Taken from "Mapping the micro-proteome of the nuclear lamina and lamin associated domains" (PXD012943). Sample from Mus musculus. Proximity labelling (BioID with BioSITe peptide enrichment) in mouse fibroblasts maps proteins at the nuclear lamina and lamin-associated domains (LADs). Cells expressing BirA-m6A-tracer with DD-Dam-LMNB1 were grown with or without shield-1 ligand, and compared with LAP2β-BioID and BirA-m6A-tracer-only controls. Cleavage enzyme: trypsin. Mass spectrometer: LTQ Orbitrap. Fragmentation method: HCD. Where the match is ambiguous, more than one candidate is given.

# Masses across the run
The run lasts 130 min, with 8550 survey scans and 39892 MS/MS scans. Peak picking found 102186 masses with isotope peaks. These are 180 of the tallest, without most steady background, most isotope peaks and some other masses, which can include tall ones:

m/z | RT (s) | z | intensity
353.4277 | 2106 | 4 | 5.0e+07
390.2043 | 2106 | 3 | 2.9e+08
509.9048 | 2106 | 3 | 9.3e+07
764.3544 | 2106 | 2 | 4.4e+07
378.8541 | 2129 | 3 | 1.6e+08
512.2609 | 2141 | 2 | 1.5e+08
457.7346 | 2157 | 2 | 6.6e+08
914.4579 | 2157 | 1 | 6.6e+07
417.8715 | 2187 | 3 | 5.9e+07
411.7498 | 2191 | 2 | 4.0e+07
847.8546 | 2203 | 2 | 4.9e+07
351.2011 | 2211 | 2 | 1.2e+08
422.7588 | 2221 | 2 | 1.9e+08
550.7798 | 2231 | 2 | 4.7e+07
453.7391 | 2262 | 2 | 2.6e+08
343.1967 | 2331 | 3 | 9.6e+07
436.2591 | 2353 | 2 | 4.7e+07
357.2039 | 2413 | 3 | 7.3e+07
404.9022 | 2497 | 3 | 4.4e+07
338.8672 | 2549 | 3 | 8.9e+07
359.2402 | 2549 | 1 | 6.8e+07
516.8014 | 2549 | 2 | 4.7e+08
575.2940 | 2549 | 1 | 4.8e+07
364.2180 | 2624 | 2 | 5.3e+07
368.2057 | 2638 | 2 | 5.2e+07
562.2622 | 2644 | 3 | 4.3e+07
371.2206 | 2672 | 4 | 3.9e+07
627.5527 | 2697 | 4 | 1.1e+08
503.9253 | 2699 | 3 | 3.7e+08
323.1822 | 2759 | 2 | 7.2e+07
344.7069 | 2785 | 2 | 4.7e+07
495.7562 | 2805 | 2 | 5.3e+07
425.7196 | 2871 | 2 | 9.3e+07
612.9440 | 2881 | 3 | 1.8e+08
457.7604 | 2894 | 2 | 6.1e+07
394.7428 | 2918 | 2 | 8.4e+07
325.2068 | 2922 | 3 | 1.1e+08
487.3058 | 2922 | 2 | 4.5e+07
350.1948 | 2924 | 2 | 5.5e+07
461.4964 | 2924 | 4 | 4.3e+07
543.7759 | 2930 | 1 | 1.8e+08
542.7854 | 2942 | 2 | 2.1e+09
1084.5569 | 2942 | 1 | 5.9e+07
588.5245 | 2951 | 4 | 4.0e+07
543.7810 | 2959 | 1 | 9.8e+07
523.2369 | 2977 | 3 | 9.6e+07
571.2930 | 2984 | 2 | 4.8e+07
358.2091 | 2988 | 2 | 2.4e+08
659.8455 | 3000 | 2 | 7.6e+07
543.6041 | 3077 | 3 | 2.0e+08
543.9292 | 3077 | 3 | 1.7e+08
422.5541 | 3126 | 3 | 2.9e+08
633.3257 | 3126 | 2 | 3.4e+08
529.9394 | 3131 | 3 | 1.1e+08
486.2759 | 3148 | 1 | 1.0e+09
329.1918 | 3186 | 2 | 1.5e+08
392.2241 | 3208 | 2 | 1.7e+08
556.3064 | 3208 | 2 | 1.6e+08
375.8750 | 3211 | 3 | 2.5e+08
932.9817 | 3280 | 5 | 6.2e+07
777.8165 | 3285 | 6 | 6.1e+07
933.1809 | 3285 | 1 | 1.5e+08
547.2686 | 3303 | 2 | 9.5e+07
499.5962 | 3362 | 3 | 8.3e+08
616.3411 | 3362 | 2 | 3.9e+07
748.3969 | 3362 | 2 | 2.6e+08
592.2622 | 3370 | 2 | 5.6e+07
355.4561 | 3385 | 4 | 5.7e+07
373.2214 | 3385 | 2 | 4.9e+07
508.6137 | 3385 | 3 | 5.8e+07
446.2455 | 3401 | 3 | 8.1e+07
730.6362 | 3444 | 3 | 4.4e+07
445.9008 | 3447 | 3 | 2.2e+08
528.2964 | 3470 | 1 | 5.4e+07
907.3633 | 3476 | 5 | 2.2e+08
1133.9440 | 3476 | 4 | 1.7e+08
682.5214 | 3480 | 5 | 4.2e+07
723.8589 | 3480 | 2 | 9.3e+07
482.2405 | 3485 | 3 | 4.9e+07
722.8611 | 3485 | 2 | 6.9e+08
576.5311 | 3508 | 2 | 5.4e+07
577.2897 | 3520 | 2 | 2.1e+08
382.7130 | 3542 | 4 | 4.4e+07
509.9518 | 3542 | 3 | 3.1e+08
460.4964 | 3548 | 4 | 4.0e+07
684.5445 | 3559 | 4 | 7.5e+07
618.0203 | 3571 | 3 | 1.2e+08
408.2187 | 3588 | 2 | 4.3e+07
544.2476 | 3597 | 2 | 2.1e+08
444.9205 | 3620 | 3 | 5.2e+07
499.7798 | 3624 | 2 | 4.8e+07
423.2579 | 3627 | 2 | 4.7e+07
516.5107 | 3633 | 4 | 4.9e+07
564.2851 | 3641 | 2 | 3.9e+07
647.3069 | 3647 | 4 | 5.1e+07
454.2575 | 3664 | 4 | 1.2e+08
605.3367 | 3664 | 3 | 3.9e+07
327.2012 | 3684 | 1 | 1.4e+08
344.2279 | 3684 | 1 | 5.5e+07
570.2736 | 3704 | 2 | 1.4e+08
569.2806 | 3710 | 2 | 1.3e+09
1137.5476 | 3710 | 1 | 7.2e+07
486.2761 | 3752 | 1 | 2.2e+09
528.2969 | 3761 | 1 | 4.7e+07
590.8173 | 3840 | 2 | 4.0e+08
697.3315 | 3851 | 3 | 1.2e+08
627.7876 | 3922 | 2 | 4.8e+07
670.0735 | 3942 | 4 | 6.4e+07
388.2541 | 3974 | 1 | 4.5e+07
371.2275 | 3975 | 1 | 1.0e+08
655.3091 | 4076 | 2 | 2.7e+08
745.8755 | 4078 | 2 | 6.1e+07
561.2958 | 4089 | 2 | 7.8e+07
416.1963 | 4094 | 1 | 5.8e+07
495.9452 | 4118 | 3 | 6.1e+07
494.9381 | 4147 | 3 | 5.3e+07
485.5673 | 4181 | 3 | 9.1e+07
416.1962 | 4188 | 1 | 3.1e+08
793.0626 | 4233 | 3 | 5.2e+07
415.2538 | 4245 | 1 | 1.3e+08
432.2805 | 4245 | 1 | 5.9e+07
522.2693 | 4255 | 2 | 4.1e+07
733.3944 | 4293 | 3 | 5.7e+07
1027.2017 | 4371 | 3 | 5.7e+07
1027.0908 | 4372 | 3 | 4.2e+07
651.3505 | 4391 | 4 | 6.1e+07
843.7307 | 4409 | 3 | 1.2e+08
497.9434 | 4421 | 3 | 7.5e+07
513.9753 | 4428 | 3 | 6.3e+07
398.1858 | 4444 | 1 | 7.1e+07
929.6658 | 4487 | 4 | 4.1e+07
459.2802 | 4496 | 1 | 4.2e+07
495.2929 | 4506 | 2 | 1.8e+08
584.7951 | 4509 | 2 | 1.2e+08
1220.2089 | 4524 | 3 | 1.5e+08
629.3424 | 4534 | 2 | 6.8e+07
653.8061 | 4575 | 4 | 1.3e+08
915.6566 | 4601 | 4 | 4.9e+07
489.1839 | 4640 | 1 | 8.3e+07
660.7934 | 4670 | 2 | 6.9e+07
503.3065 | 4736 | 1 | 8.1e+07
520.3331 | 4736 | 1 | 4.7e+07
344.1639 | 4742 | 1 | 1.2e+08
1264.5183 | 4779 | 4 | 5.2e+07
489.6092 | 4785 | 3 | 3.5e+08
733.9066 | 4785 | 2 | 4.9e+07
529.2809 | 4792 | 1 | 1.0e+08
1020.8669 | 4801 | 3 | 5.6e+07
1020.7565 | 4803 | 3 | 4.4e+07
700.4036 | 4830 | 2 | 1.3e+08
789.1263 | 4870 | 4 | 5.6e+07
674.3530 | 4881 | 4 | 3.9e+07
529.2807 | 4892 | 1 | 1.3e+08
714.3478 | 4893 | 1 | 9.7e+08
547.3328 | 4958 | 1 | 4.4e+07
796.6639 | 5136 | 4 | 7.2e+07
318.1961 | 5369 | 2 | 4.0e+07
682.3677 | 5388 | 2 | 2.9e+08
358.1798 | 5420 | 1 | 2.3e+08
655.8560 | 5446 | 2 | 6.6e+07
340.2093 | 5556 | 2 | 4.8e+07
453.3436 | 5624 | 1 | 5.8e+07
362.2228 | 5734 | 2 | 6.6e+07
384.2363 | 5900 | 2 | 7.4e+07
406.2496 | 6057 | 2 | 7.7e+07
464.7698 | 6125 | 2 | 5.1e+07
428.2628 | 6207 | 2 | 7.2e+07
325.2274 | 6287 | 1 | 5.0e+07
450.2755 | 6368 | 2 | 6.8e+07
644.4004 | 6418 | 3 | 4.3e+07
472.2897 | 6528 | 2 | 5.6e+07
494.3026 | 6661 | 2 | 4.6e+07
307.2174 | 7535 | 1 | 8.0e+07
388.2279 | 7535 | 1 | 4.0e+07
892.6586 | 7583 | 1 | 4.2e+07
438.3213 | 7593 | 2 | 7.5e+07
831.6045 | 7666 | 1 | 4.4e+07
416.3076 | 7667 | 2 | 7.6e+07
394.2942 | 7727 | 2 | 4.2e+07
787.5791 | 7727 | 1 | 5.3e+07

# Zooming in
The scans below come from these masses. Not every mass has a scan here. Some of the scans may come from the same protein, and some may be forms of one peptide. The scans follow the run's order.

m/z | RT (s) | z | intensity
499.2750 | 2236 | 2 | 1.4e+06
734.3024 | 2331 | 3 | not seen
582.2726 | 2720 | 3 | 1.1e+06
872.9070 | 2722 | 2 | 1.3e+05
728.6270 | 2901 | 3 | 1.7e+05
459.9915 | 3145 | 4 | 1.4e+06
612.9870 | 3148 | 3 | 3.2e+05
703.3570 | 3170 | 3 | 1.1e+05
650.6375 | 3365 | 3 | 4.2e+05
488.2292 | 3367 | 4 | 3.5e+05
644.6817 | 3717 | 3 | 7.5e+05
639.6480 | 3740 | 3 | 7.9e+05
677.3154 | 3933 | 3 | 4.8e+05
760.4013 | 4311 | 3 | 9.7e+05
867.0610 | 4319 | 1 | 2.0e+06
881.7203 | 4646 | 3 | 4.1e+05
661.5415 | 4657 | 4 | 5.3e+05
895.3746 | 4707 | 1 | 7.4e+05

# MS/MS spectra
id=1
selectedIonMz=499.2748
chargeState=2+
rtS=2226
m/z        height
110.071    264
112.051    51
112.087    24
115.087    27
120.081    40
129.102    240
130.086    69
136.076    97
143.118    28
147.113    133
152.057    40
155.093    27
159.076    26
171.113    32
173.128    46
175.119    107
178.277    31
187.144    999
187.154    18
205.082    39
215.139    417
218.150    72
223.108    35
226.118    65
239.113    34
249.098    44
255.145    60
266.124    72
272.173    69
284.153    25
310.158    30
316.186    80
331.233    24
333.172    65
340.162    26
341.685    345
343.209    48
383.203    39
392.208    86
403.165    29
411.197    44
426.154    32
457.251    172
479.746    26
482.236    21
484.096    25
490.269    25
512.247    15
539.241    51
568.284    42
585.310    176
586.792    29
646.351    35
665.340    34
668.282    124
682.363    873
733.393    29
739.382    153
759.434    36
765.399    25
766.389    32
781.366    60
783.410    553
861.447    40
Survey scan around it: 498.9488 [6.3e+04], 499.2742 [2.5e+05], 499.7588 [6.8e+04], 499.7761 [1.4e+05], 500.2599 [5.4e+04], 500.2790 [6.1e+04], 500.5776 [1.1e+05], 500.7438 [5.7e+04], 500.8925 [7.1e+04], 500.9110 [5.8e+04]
Peak annotations:
112.087 imm. R-NH3
175.119 y1
187.144 a2
215.139 b2
226.118 internal PQ
255.145 y2-NH3
272.173 y2
316.186 b3
333.172 y6-NH3++
340.162 internal PQN
341.685 y6++
343.209 y3
383.203 y7-H2O++
392.208 y7++
411.197 internal PQNA
457.251 y4
490.269 precursor-H2O++
568.284 y5-NH3
585.310 y5
665.340 y6-NH3
682.363 y6
765.399 y7-H2O
766.389 y7-NH3
783.410 y7
Rank 1: TITPQNAPR 99%
Protein: Bcl-2-associated transcription factor 1 (Bclaf1, Q8K019)
Looks chimeric with: HQC(cam)LELAK, 2+, precursor 499.76. Ions: y1 147.113, y2 218.150, b2 266.124, y3 331.233, b3 426.154, b4 539.241, b5 668.282, y6 733.393, b6 781.366, y7 861.447

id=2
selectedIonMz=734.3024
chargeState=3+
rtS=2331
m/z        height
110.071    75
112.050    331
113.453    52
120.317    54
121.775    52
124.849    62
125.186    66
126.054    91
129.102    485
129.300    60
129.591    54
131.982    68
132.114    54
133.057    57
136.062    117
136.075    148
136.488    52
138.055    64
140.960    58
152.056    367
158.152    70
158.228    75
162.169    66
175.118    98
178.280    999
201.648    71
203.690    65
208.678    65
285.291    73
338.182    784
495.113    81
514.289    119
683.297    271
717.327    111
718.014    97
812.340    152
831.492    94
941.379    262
Peak annotations:
110.071 imm. H
136.075 imm. Y
175.118 y1
338.182 y2
683.297 y5
812.340 y6
941.379 y7
Rank 1: QKFHDSEGDDTEETEDYR 90%
Protein: Bcl-2-associated transcription factor 1 (Bclaf1, Q8K019)

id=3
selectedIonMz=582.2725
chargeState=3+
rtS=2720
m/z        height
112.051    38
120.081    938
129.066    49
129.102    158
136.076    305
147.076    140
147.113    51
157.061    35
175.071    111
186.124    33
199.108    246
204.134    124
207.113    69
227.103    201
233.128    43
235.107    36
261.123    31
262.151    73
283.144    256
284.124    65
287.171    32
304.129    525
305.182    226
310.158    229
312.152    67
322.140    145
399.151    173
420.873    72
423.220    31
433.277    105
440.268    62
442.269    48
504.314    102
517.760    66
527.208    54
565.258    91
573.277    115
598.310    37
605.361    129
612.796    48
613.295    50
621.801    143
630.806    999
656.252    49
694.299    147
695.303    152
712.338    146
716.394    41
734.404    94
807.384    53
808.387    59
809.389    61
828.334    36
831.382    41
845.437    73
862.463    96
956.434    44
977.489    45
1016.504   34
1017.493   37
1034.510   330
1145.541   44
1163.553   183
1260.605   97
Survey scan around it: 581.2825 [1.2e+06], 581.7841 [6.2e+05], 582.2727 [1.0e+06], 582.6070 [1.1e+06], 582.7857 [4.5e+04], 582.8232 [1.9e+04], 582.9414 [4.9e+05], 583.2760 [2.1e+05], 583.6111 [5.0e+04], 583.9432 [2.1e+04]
Peak annotations:
120.081 imm. F
129.102 y1-H2O
136.076 imm. Y
147.076 a2
147.113 y1
157.061 b2-H2O
175.071 b2
186.124 y2-H2O
199.108 internal PE-CO
204.134 y2
207.113 internal SF-CO
227.103 internal PE
233.128 internal YP-CO
235.107 internal SF
261.123 internal YP
284.124 internal PEG
287.171 y3-H2O
304.129 b3-H2O
305.182 y3
322.140 b3
399.151 internal PEGD
423.220 y8-NH3++
433.277 y4
504.314 y5
517.760 y10++
527.208 internal PEGDQ
573.277 y11-H2O++
605.361 y6
621.801 y12-H2O++
630.806 y12++
656.252 internal PEGDQE
712.338 y13++
716.394 y7-H2O
734.404 y7
845.437 y8-NH3
862.463 y8
977.489 y9
1016.504 y10-H2O
1017.493 y10-NH3
1034.510 y10
1145.541 y11-H2O
1163.553 y11
1260.605 y12
Rank 1: SSFYPEGDQETAKTGK 99%
Protein: Bcl-2-associated transcription factor 1 (Bclaf1, Q8K019)

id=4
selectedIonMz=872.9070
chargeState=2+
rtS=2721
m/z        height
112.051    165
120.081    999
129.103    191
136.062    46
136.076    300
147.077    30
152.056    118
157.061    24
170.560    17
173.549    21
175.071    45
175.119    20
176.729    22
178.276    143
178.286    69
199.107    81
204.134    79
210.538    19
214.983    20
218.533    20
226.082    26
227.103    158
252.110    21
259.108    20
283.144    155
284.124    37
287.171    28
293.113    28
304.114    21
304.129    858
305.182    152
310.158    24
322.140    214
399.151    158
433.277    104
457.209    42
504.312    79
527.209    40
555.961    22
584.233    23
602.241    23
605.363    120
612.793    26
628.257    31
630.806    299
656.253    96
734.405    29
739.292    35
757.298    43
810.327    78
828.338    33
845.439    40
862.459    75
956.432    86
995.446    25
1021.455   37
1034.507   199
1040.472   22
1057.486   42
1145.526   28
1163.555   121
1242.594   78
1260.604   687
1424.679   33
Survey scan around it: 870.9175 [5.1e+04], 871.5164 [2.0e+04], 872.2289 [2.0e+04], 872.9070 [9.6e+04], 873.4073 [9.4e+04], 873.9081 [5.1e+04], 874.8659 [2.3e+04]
The same neutral mass as scan 3, in a different charge state and at about the same time. Recurring here: scan 3's y5, y6, y7, y8, y10, y11, y12 and y12++.
Peak annotations:
120.081 imm. F
129.103 y1-H2O
136.076 imm. Y
147.077 a2
157.061 b2-H2O
175.071 b2
199.107 internal PE-CO
204.134 y2
227.103 internal PE
284.124 internal PEG
287.171 y3-H2O
304.129 b3-H2O
305.182 y3
322.140 b3
399.151 internal PEGD
433.277 y4
504.312 y5
527.209 internal PEGDQ
605.363 y6
630.806 y12++
656.253 internal PEGDQE
734.405 y7
845.439 y8-NH3
862.459 y8
1034.507 y10
1163.555 y11
1242.594 y12-H2O
1260.604 y12
Rank 1: SSFYPEGDQETAKTGK 99%
Protein: Bcl-2-associated transcription factor 1 (Bclaf1, Q8K019)

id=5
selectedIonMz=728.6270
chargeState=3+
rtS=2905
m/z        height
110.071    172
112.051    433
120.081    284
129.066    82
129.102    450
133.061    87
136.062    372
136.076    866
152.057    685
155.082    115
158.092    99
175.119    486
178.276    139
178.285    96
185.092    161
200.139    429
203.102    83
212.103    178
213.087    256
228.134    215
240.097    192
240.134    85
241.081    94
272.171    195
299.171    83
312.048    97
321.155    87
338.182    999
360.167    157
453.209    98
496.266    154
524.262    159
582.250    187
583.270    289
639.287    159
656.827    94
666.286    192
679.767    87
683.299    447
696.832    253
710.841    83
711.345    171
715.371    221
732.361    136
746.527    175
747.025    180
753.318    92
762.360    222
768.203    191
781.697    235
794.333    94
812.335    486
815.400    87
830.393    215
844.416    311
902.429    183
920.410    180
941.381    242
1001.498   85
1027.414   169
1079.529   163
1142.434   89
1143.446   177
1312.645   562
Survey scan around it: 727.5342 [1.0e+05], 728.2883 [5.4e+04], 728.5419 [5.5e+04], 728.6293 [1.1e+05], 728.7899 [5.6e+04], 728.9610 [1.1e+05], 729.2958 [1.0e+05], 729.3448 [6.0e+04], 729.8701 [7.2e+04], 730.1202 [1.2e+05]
Against scan 2, the neutral mass is about 17.03 Da lighter. Recurring here: scan 2's y1, y2, y5, y6 and y7.
Peak annotations:
110.071 imm. H
120.081 imm. F
136.076 imm. Y
158.092 y1-NH3
175.119 y1
240.134 b2
321.155 y2-NH3
338.182 y2
453.209 y3
496.266 a4
524.262 b4
582.250 y4
639.287 b5
683.299 y5
794.333 y6-H2O
812.335 y6
941.381 y7
1027.414 b9
1142.434 b10
Rank 1: (pyro)-QKFHDSEGDDTEETEDYR 99%
Protein: Bcl-2-associated transcription factor 1 (Bclaf1, Q8K019)

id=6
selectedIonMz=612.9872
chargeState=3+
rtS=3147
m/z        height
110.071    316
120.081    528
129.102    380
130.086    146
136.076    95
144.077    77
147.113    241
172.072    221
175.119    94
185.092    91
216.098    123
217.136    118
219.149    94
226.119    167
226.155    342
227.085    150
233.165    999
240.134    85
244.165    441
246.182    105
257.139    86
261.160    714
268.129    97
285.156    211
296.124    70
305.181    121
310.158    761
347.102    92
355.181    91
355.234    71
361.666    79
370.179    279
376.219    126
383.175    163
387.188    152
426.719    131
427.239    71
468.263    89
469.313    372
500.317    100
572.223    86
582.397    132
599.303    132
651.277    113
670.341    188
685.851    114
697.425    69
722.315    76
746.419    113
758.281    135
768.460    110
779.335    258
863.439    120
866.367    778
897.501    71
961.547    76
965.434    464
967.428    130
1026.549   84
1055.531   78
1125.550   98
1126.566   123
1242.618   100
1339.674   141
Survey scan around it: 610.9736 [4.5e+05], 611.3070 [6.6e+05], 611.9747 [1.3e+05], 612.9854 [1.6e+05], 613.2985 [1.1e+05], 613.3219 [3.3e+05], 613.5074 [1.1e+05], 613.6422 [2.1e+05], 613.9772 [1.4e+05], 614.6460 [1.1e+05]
Peak annotations:
110.071 imm. H
129.102 y1-H2O
130.086 y1-NH3
147.113 y1
226.119 b2-NH3++
246.182 y2
468.263 b2
599.303 b3
1125.550 y10
Rank 1: IK(bio)MIASDSHRPEVK 35%; alternatively none of these 65%
Protein: Bcl-2-associated transcription factor 1 (Bclaf1, Q8K019), if the peptide is right

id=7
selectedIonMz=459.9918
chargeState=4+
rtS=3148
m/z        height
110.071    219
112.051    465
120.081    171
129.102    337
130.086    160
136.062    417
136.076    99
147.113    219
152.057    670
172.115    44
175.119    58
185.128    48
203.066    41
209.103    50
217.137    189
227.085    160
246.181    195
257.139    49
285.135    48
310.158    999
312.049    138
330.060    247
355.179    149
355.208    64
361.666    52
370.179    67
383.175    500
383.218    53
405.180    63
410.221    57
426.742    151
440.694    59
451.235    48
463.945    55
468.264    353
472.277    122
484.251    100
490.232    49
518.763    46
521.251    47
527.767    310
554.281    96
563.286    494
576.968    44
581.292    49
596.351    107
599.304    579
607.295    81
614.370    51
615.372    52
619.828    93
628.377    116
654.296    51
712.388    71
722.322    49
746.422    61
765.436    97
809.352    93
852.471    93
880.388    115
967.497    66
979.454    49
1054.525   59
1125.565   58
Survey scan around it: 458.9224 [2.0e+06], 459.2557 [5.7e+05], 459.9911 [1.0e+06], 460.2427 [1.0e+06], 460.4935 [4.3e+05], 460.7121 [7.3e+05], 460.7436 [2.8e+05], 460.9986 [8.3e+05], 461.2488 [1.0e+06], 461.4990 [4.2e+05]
Peak annotations:
110.071 imm. H
129.102 y1-H2O
130.086 y1-NH3
147.113 y1
246.181 y2
383.218 y6++
426.742 y7++
451.235 b2-NH3
468.264 b2
472.277 y4
484.251 y8++
518.763 y9-H2O++
527.767 y9++
554.281 y10-H2O++
563.286 y10++
581.292 b3-H2O
599.304 b3
619.828 y11++
628.377 y5
712.388 b4
765.436 y6
852.471 y7
967.497 y8
1054.525 y9
1125.565 y10
Rank 1: IK(bio)MIASDSHRPEVK 90%
Protein: Bcl-2-associated transcription factor 1 (Bclaf1, Q8K019)

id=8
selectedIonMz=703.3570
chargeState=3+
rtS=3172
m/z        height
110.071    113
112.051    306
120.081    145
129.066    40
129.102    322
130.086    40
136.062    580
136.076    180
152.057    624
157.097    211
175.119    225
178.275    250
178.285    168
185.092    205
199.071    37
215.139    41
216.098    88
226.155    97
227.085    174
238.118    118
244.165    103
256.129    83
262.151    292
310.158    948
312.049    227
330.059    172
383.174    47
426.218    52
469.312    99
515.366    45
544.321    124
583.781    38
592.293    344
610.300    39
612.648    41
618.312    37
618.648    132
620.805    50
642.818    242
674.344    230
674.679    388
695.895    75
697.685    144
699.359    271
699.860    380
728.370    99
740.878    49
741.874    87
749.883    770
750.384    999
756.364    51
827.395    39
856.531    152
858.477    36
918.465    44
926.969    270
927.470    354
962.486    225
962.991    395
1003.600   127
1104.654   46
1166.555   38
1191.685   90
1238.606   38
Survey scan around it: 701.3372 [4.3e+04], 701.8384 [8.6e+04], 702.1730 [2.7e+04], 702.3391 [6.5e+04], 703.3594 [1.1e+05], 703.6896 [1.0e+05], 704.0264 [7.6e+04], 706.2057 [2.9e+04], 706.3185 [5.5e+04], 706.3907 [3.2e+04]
Peak annotations:
157.097 a2
175.119 y1
185.092 b2
238.118 b3-H2O
256.129 b3
262.151 y2
583.781 y10-NH3++
592.293 y10++
610.300 b4
618.312 y14+++
642.818 y11++
674.344 y16+++
674.679 y16+++ M+1
697.685 precursor-NH3+++
699.359 y12++
699.860 y12++ M+1
740.878 y13-H2O++
749.883 y13++
750.384 y13++ M+1
756.364 y6-NH3
827.395 y7-NH3
926.969 y14++
927.470 y14++ M+1
962.486 y15++
962.991 y15++ M+1
1166.555 y10-NH3
Rank 1: SPAK(bio)TITPQNAPREESR 90%
Protein: Bcl-2-associated transcription factor 1 (Bclaf1, Q8K019)

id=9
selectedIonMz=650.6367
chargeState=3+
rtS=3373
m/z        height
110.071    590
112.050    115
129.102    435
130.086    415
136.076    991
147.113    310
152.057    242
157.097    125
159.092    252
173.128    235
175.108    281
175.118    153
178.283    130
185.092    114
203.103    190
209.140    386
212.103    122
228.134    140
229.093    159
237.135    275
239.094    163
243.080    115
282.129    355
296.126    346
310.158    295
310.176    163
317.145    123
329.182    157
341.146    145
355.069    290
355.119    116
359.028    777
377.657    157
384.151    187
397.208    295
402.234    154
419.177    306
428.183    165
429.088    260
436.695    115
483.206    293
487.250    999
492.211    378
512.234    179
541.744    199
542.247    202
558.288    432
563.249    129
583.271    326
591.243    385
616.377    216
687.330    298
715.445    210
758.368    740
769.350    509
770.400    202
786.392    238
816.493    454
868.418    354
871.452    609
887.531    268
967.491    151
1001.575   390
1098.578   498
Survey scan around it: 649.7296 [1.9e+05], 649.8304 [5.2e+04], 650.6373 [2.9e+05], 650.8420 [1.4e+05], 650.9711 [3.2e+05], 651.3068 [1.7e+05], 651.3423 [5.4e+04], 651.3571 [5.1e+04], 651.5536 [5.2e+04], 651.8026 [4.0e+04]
Peak annotations:
110.071 imm. H
129.102 y1-H2O
130.086 y1-NH3
136.076 imm. Y
147.113 y1
159.092 imm. W
209.140 a2
237.135 b2
296.126 b5++
310.176 y2
329.182 internal TQV
355.119 internal C(cam)GH
377.657 b6++
397.208 y3
419.177 b7-H2O++
428.183 b7++
483.206 b8-H2O++
492.211 b8++
512.234 y4
541.744 b9++
542.247 b9++ M+1
563.249 a5
583.271 y5
591.243 b5
769.350 y6
868.418 y7
967.491 y8
Rank 1: HVC(cam)GHYTQVVWADSYK 99%
Protein: Glioma pathogenesis-related protein 1 (Glipr1, Q9CWG1)

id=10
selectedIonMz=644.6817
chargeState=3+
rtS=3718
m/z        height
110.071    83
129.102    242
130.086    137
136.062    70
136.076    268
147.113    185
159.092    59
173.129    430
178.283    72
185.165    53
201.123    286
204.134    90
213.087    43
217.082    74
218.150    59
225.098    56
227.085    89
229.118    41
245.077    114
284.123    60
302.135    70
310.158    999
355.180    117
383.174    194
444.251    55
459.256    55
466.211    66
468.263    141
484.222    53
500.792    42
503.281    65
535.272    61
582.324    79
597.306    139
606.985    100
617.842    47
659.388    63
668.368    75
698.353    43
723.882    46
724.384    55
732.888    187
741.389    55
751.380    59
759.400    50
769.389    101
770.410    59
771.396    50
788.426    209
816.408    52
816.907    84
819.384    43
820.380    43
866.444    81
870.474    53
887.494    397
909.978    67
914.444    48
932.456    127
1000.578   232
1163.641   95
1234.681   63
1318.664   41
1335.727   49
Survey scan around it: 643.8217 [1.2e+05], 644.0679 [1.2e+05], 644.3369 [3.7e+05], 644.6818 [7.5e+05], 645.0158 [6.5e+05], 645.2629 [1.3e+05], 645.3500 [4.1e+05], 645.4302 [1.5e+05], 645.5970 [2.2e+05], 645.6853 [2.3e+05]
Peak annotations:
129.102 y1-H2O
130.086 y1-NH3
136.076 imm. Y
147.113 y1
201.123 y2-NH3
218.150 y2
229.118 internal VE
284.123 internal ETA-H2O
302.135 internal ETA
444.251 y8++
466.211 internal K(bio)E-H2O
468.263 b2
484.222 internal K(bio)E
500.792 y9++
503.281 y5
582.324 y10++
597.306 b3
606.985 y14+++
617.842 y11++
659.388 y6
668.368 y12++
698.353 b4
723.882 y13-H2O++
724.384 y13-H2O++ M+1
732.888 y13++
751.380 b5-H2O
769.389 b5
770.410 y7-H2O
771.396 y7-NH3
788.426 y7
870.474 y8-NH3
887.494 y8
909.978 y14++
914.444 b6-H2O
932.456 b6
1000.578 y9
1163.641 y10
1234.681 y11
1335.727 y12
Rank 1: LK(bio)ETAYIVERPSTAK 90%
Protein: Bcl-2-associated transcription factor 1 (Bclaf1, Q8K019)

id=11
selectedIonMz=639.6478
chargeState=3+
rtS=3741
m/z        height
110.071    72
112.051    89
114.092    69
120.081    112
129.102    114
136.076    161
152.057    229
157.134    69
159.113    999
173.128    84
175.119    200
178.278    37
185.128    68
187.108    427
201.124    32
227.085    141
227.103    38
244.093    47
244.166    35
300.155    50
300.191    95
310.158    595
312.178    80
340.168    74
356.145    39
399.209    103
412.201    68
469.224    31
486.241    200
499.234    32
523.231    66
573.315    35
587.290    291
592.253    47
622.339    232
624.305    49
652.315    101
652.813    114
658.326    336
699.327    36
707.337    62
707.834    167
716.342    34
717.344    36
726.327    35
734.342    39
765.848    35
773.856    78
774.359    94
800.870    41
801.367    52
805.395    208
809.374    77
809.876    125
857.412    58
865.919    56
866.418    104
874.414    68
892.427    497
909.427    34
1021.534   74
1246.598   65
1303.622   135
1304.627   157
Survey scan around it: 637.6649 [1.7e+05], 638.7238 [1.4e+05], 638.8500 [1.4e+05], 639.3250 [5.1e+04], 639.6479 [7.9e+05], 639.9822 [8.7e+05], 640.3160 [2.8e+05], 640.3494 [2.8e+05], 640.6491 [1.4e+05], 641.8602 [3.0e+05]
Peak annotations:
110.071 imm. H
120.081 imm. F
157.134 internal LA-CO
159.113 a2
175.119 y1
185.128 internal LA
187.108 b2
244.093 internal DQ
300.155 internal LAD
300.191 b3
312.178 y2
399.209 y3
412.201 internal GK(bio)
486.241 y4
499.234 internal GK(bio)S
587.290 y5
652.315 y10++
652.813 y10++ M+1
658.326 y6
707.834 b12-NH3++
773.856 y12++
774.359 y12++ M+1
805.395 y7
809.374 y13++
809.876 y13++ M+1
865.919 y14++
866.418 y14++ M+1
874.414 y8-H2O
892.427 y8
1246.598 y9
1303.622 y10
1304.627 y10 M+1
Rank 1: SVLADQGK(bio)SFATSSHR 90%
Protein: Bcl-2-associated transcription factor 1 (Bclaf1, Q8K019)

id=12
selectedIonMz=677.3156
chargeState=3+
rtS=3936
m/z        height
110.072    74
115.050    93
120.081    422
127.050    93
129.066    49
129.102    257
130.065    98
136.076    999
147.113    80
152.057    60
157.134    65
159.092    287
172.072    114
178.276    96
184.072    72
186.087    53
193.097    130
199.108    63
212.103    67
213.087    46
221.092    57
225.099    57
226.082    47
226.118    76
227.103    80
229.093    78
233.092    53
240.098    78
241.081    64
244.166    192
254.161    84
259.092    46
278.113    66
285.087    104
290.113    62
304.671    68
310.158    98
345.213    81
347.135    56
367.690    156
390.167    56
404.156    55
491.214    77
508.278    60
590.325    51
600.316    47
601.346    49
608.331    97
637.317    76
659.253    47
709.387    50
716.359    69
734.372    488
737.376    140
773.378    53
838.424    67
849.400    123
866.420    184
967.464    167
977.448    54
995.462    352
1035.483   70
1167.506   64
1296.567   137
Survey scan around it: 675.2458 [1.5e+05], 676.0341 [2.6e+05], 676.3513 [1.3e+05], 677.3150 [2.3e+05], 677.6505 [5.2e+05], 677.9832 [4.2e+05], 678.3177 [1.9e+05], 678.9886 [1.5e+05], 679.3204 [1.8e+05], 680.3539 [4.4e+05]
Peak annotations:
129.102 y1-H2O
136.076 imm. Y
147.113 y1
159.092 imm. W
199.108 internal TP
213.087 internal DP
227.103 internal PE
241.081 internal EE-H2O
244.166 y2
254.161 b2
259.092 internal EE
304.671 b3++
310.158 y5-H2O++
345.213 y3
367.690 y6++
390.167 internal PEY
491.214 internal PEYT
508.278 y4
590.325 b3-H2O
608.331 b3
637.317 y5
716.359 y6-H2O
734.372 y6
737.376 b4
838.424 a5
849.400 y7
866.420 b5
967.464 a6
977.448 b6-H2O
995.462 b6
1035.483 y8
1296.567 b8
Rank 1: RPK(bio)EEEWDPEYTPK 90%
Protein: Bcl-2-associated transcription factor 1 (Bclaf1, Q8K019)

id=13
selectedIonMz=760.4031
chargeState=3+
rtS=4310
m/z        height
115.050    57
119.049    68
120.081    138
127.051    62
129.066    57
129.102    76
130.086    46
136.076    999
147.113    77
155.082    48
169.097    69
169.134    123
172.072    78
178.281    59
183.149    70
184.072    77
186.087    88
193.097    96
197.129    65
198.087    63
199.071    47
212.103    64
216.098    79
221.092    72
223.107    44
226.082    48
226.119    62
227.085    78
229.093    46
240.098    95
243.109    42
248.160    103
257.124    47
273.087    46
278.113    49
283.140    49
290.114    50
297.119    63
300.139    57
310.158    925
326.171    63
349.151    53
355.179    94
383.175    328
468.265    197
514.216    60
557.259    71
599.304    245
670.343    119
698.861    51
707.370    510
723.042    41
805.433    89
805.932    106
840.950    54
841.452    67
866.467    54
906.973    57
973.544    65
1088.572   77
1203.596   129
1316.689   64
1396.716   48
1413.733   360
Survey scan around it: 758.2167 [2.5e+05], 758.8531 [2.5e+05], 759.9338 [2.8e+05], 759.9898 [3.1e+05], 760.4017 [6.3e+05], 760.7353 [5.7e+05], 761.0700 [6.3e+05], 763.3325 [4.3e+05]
Peak annotations:
129.102 y1-H2O
130.086 y1-NH3
147.113 y1
248.160 y2
300.139 internal MAP
326.171 internal PLD
468.265 b2
557.259 internal K(bio)MA
599.304 b3
670.343 b4
698.861 y13-NH3++
707.370 y13++
805.433 y15++
805.932 y15++ M+1
840.950 y16++
841.452 y16++ M+1
866.467 b6
973.544 y9
1088.572 y10
1203.596 y11
1316.689 y12
1396.716 y13-NH3
1413.733 y13
Rank 1: LK(bio)MAPVPLDDSNRPASLTK 90%
Protein: Bcl-2-associated transcription factor 1 (Bclaf1, Q8K019)

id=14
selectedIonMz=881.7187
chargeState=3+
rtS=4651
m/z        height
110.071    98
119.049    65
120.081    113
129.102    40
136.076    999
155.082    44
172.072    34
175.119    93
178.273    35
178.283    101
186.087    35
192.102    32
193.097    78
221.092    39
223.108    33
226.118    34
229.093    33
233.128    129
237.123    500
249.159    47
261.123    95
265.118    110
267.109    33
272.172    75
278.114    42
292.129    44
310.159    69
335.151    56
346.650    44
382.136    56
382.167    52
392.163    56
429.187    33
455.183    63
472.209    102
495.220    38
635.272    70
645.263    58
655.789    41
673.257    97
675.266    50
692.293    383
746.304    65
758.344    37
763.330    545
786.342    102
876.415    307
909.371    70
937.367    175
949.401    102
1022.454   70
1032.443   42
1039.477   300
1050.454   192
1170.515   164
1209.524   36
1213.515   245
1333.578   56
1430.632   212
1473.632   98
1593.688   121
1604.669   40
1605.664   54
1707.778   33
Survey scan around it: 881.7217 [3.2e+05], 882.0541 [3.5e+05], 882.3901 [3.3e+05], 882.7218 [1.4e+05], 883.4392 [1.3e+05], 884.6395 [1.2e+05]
Peak annotations:
110.071 imm. H
136.076 imm. Y
175.119 y1
193.097 internal GY-CO
221.092 internal GY
233.128 internal YP-CO
237.123 a2
261.123 internal YP
265.118 b2
267.109 internal EH
292.129 internal YQ
335.151 y2
346.650 y5++
382.136 internal DEH
382.167 y6++
392.163 internal PYM
429.187 internal AGYH
455.183 y3-NH3
472.209 y3
495.220 internal DEHI
635.272 y4
655.789 b10++
675.266 y5-NH3
692.293 y5
746.304 y6-NH3
763.330 y6
876.415 y7
909.371 a7
937.367 b7
1022.454 y8-NH3
1032.443 b8-H2O
1039.477 y8
1050.454 b8
1170.515 y9
1213.515 b9
1333.578 y10
1430.632 y11
1473.632 b11
1593.688 y12
1604.669 b12
1605.664 b12 M+1
Rank 1: TYYQDEHIYPYMYLAGYHC(cam)R 99%
Protein: Menin (Men1, O88559)

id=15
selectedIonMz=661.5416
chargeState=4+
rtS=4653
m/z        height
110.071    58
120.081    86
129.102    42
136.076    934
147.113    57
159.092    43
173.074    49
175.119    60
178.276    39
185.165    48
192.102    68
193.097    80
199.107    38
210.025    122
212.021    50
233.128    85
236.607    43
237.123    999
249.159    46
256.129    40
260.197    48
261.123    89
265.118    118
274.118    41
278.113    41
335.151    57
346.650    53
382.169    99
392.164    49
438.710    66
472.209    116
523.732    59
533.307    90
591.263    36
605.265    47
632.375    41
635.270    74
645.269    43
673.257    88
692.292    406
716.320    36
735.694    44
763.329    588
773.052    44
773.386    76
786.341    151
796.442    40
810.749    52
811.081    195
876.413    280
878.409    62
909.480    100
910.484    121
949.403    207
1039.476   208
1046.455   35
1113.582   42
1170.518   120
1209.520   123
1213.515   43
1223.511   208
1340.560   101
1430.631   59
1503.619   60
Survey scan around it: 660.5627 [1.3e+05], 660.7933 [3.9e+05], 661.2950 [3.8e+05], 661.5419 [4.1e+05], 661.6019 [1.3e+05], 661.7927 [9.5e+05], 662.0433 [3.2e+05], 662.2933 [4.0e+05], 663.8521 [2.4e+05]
The same neutral mass as scan 14, in a different charge state and at about the same time. Recurring here: scan 14's y5, y5++, y6, y6++, y7, y8, y9 and y11.
Peak annotations:
110.071 imm. H
136.076 imm. Y
175.119 y1
233.128 internal YP-CO
236.607 y3++
237.123 a2
261.123 internal YP
265.118 b2
335.151 y2
346.650 y5++
382.169 y6++
392.164 internal PYM
438.710 y7++
472.209 y3
635.270 y4
692.292 y5
763.329 y6
876.413 y7
1039.476 y8
1170.518 y9
1213.515 b9
1430.631 y11
Rank 1: TYYQDEHIYPYMYLAGYHC(cam)R 99%
Protein: Menin (Men1, O88559)

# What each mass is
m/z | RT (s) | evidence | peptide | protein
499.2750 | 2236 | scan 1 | TITPQNAPR | Bclaf1
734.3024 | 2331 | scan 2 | QKFHDSEGDDTEETEDYR | Bclaf1
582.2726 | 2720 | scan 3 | SSFYPEGDQETAKTGK | Bclaf1
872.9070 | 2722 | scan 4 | SSFYPEGDQETAKTGK | Bclaf1
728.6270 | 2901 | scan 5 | (pyro)-QKFHDSEGDDTEETEDYR | Bclaf1
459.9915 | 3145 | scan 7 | IK(bio)MIASDSHRPEVK | Bclaf1
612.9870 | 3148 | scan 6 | IK(bio)MIASDSHRPEVK (only a guess) | Bclaf1, if the peptide is right
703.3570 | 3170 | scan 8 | SPAK(bio)TITPQNAPREESR | Bclaf1
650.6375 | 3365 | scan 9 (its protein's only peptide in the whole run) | HVC(cam)GHYTQVVWADSYK | Glipr1 (rests on one peptide)
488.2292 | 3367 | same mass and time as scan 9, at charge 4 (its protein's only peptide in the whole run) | HVC(cam)GHYTQVVWADSYK | Glipr1 (rests on one peptide)
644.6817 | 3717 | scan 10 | LK(bio)ETAYIVERPSTAK | Bclaf1
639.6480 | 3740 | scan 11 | SVLADQGK(bio)SFATSSHR | Bclaf1
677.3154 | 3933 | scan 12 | RPK(bio)EEEWDPEYTPK | Bclaf1
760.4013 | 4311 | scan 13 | LK(bio)MAPVPLDDSNRPASLTK | Bclaf1
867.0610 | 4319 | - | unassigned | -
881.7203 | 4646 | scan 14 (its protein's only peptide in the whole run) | TYYQDEHIYPYMYLAGYHC(cam)R | Men1 (rests on one peptide)
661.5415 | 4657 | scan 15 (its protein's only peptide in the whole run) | TYYQDEHIYPYMYLAGYHC(cam)R | Men1 (rests on one peptide)
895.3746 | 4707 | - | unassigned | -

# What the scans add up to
- Scans 1, 2, 3, 4, 5, 7, 8, 10, 11, 12 and 13: 9 peptides of Bcl-2-associated transcription factor 1 (Bclaf1, Q8K019). These scans cover residues 299-315, 318-333, 390-407, 412-427, 459-473, 533-565 and 828-841 of its 919 residues. Scan 6 may belong here too.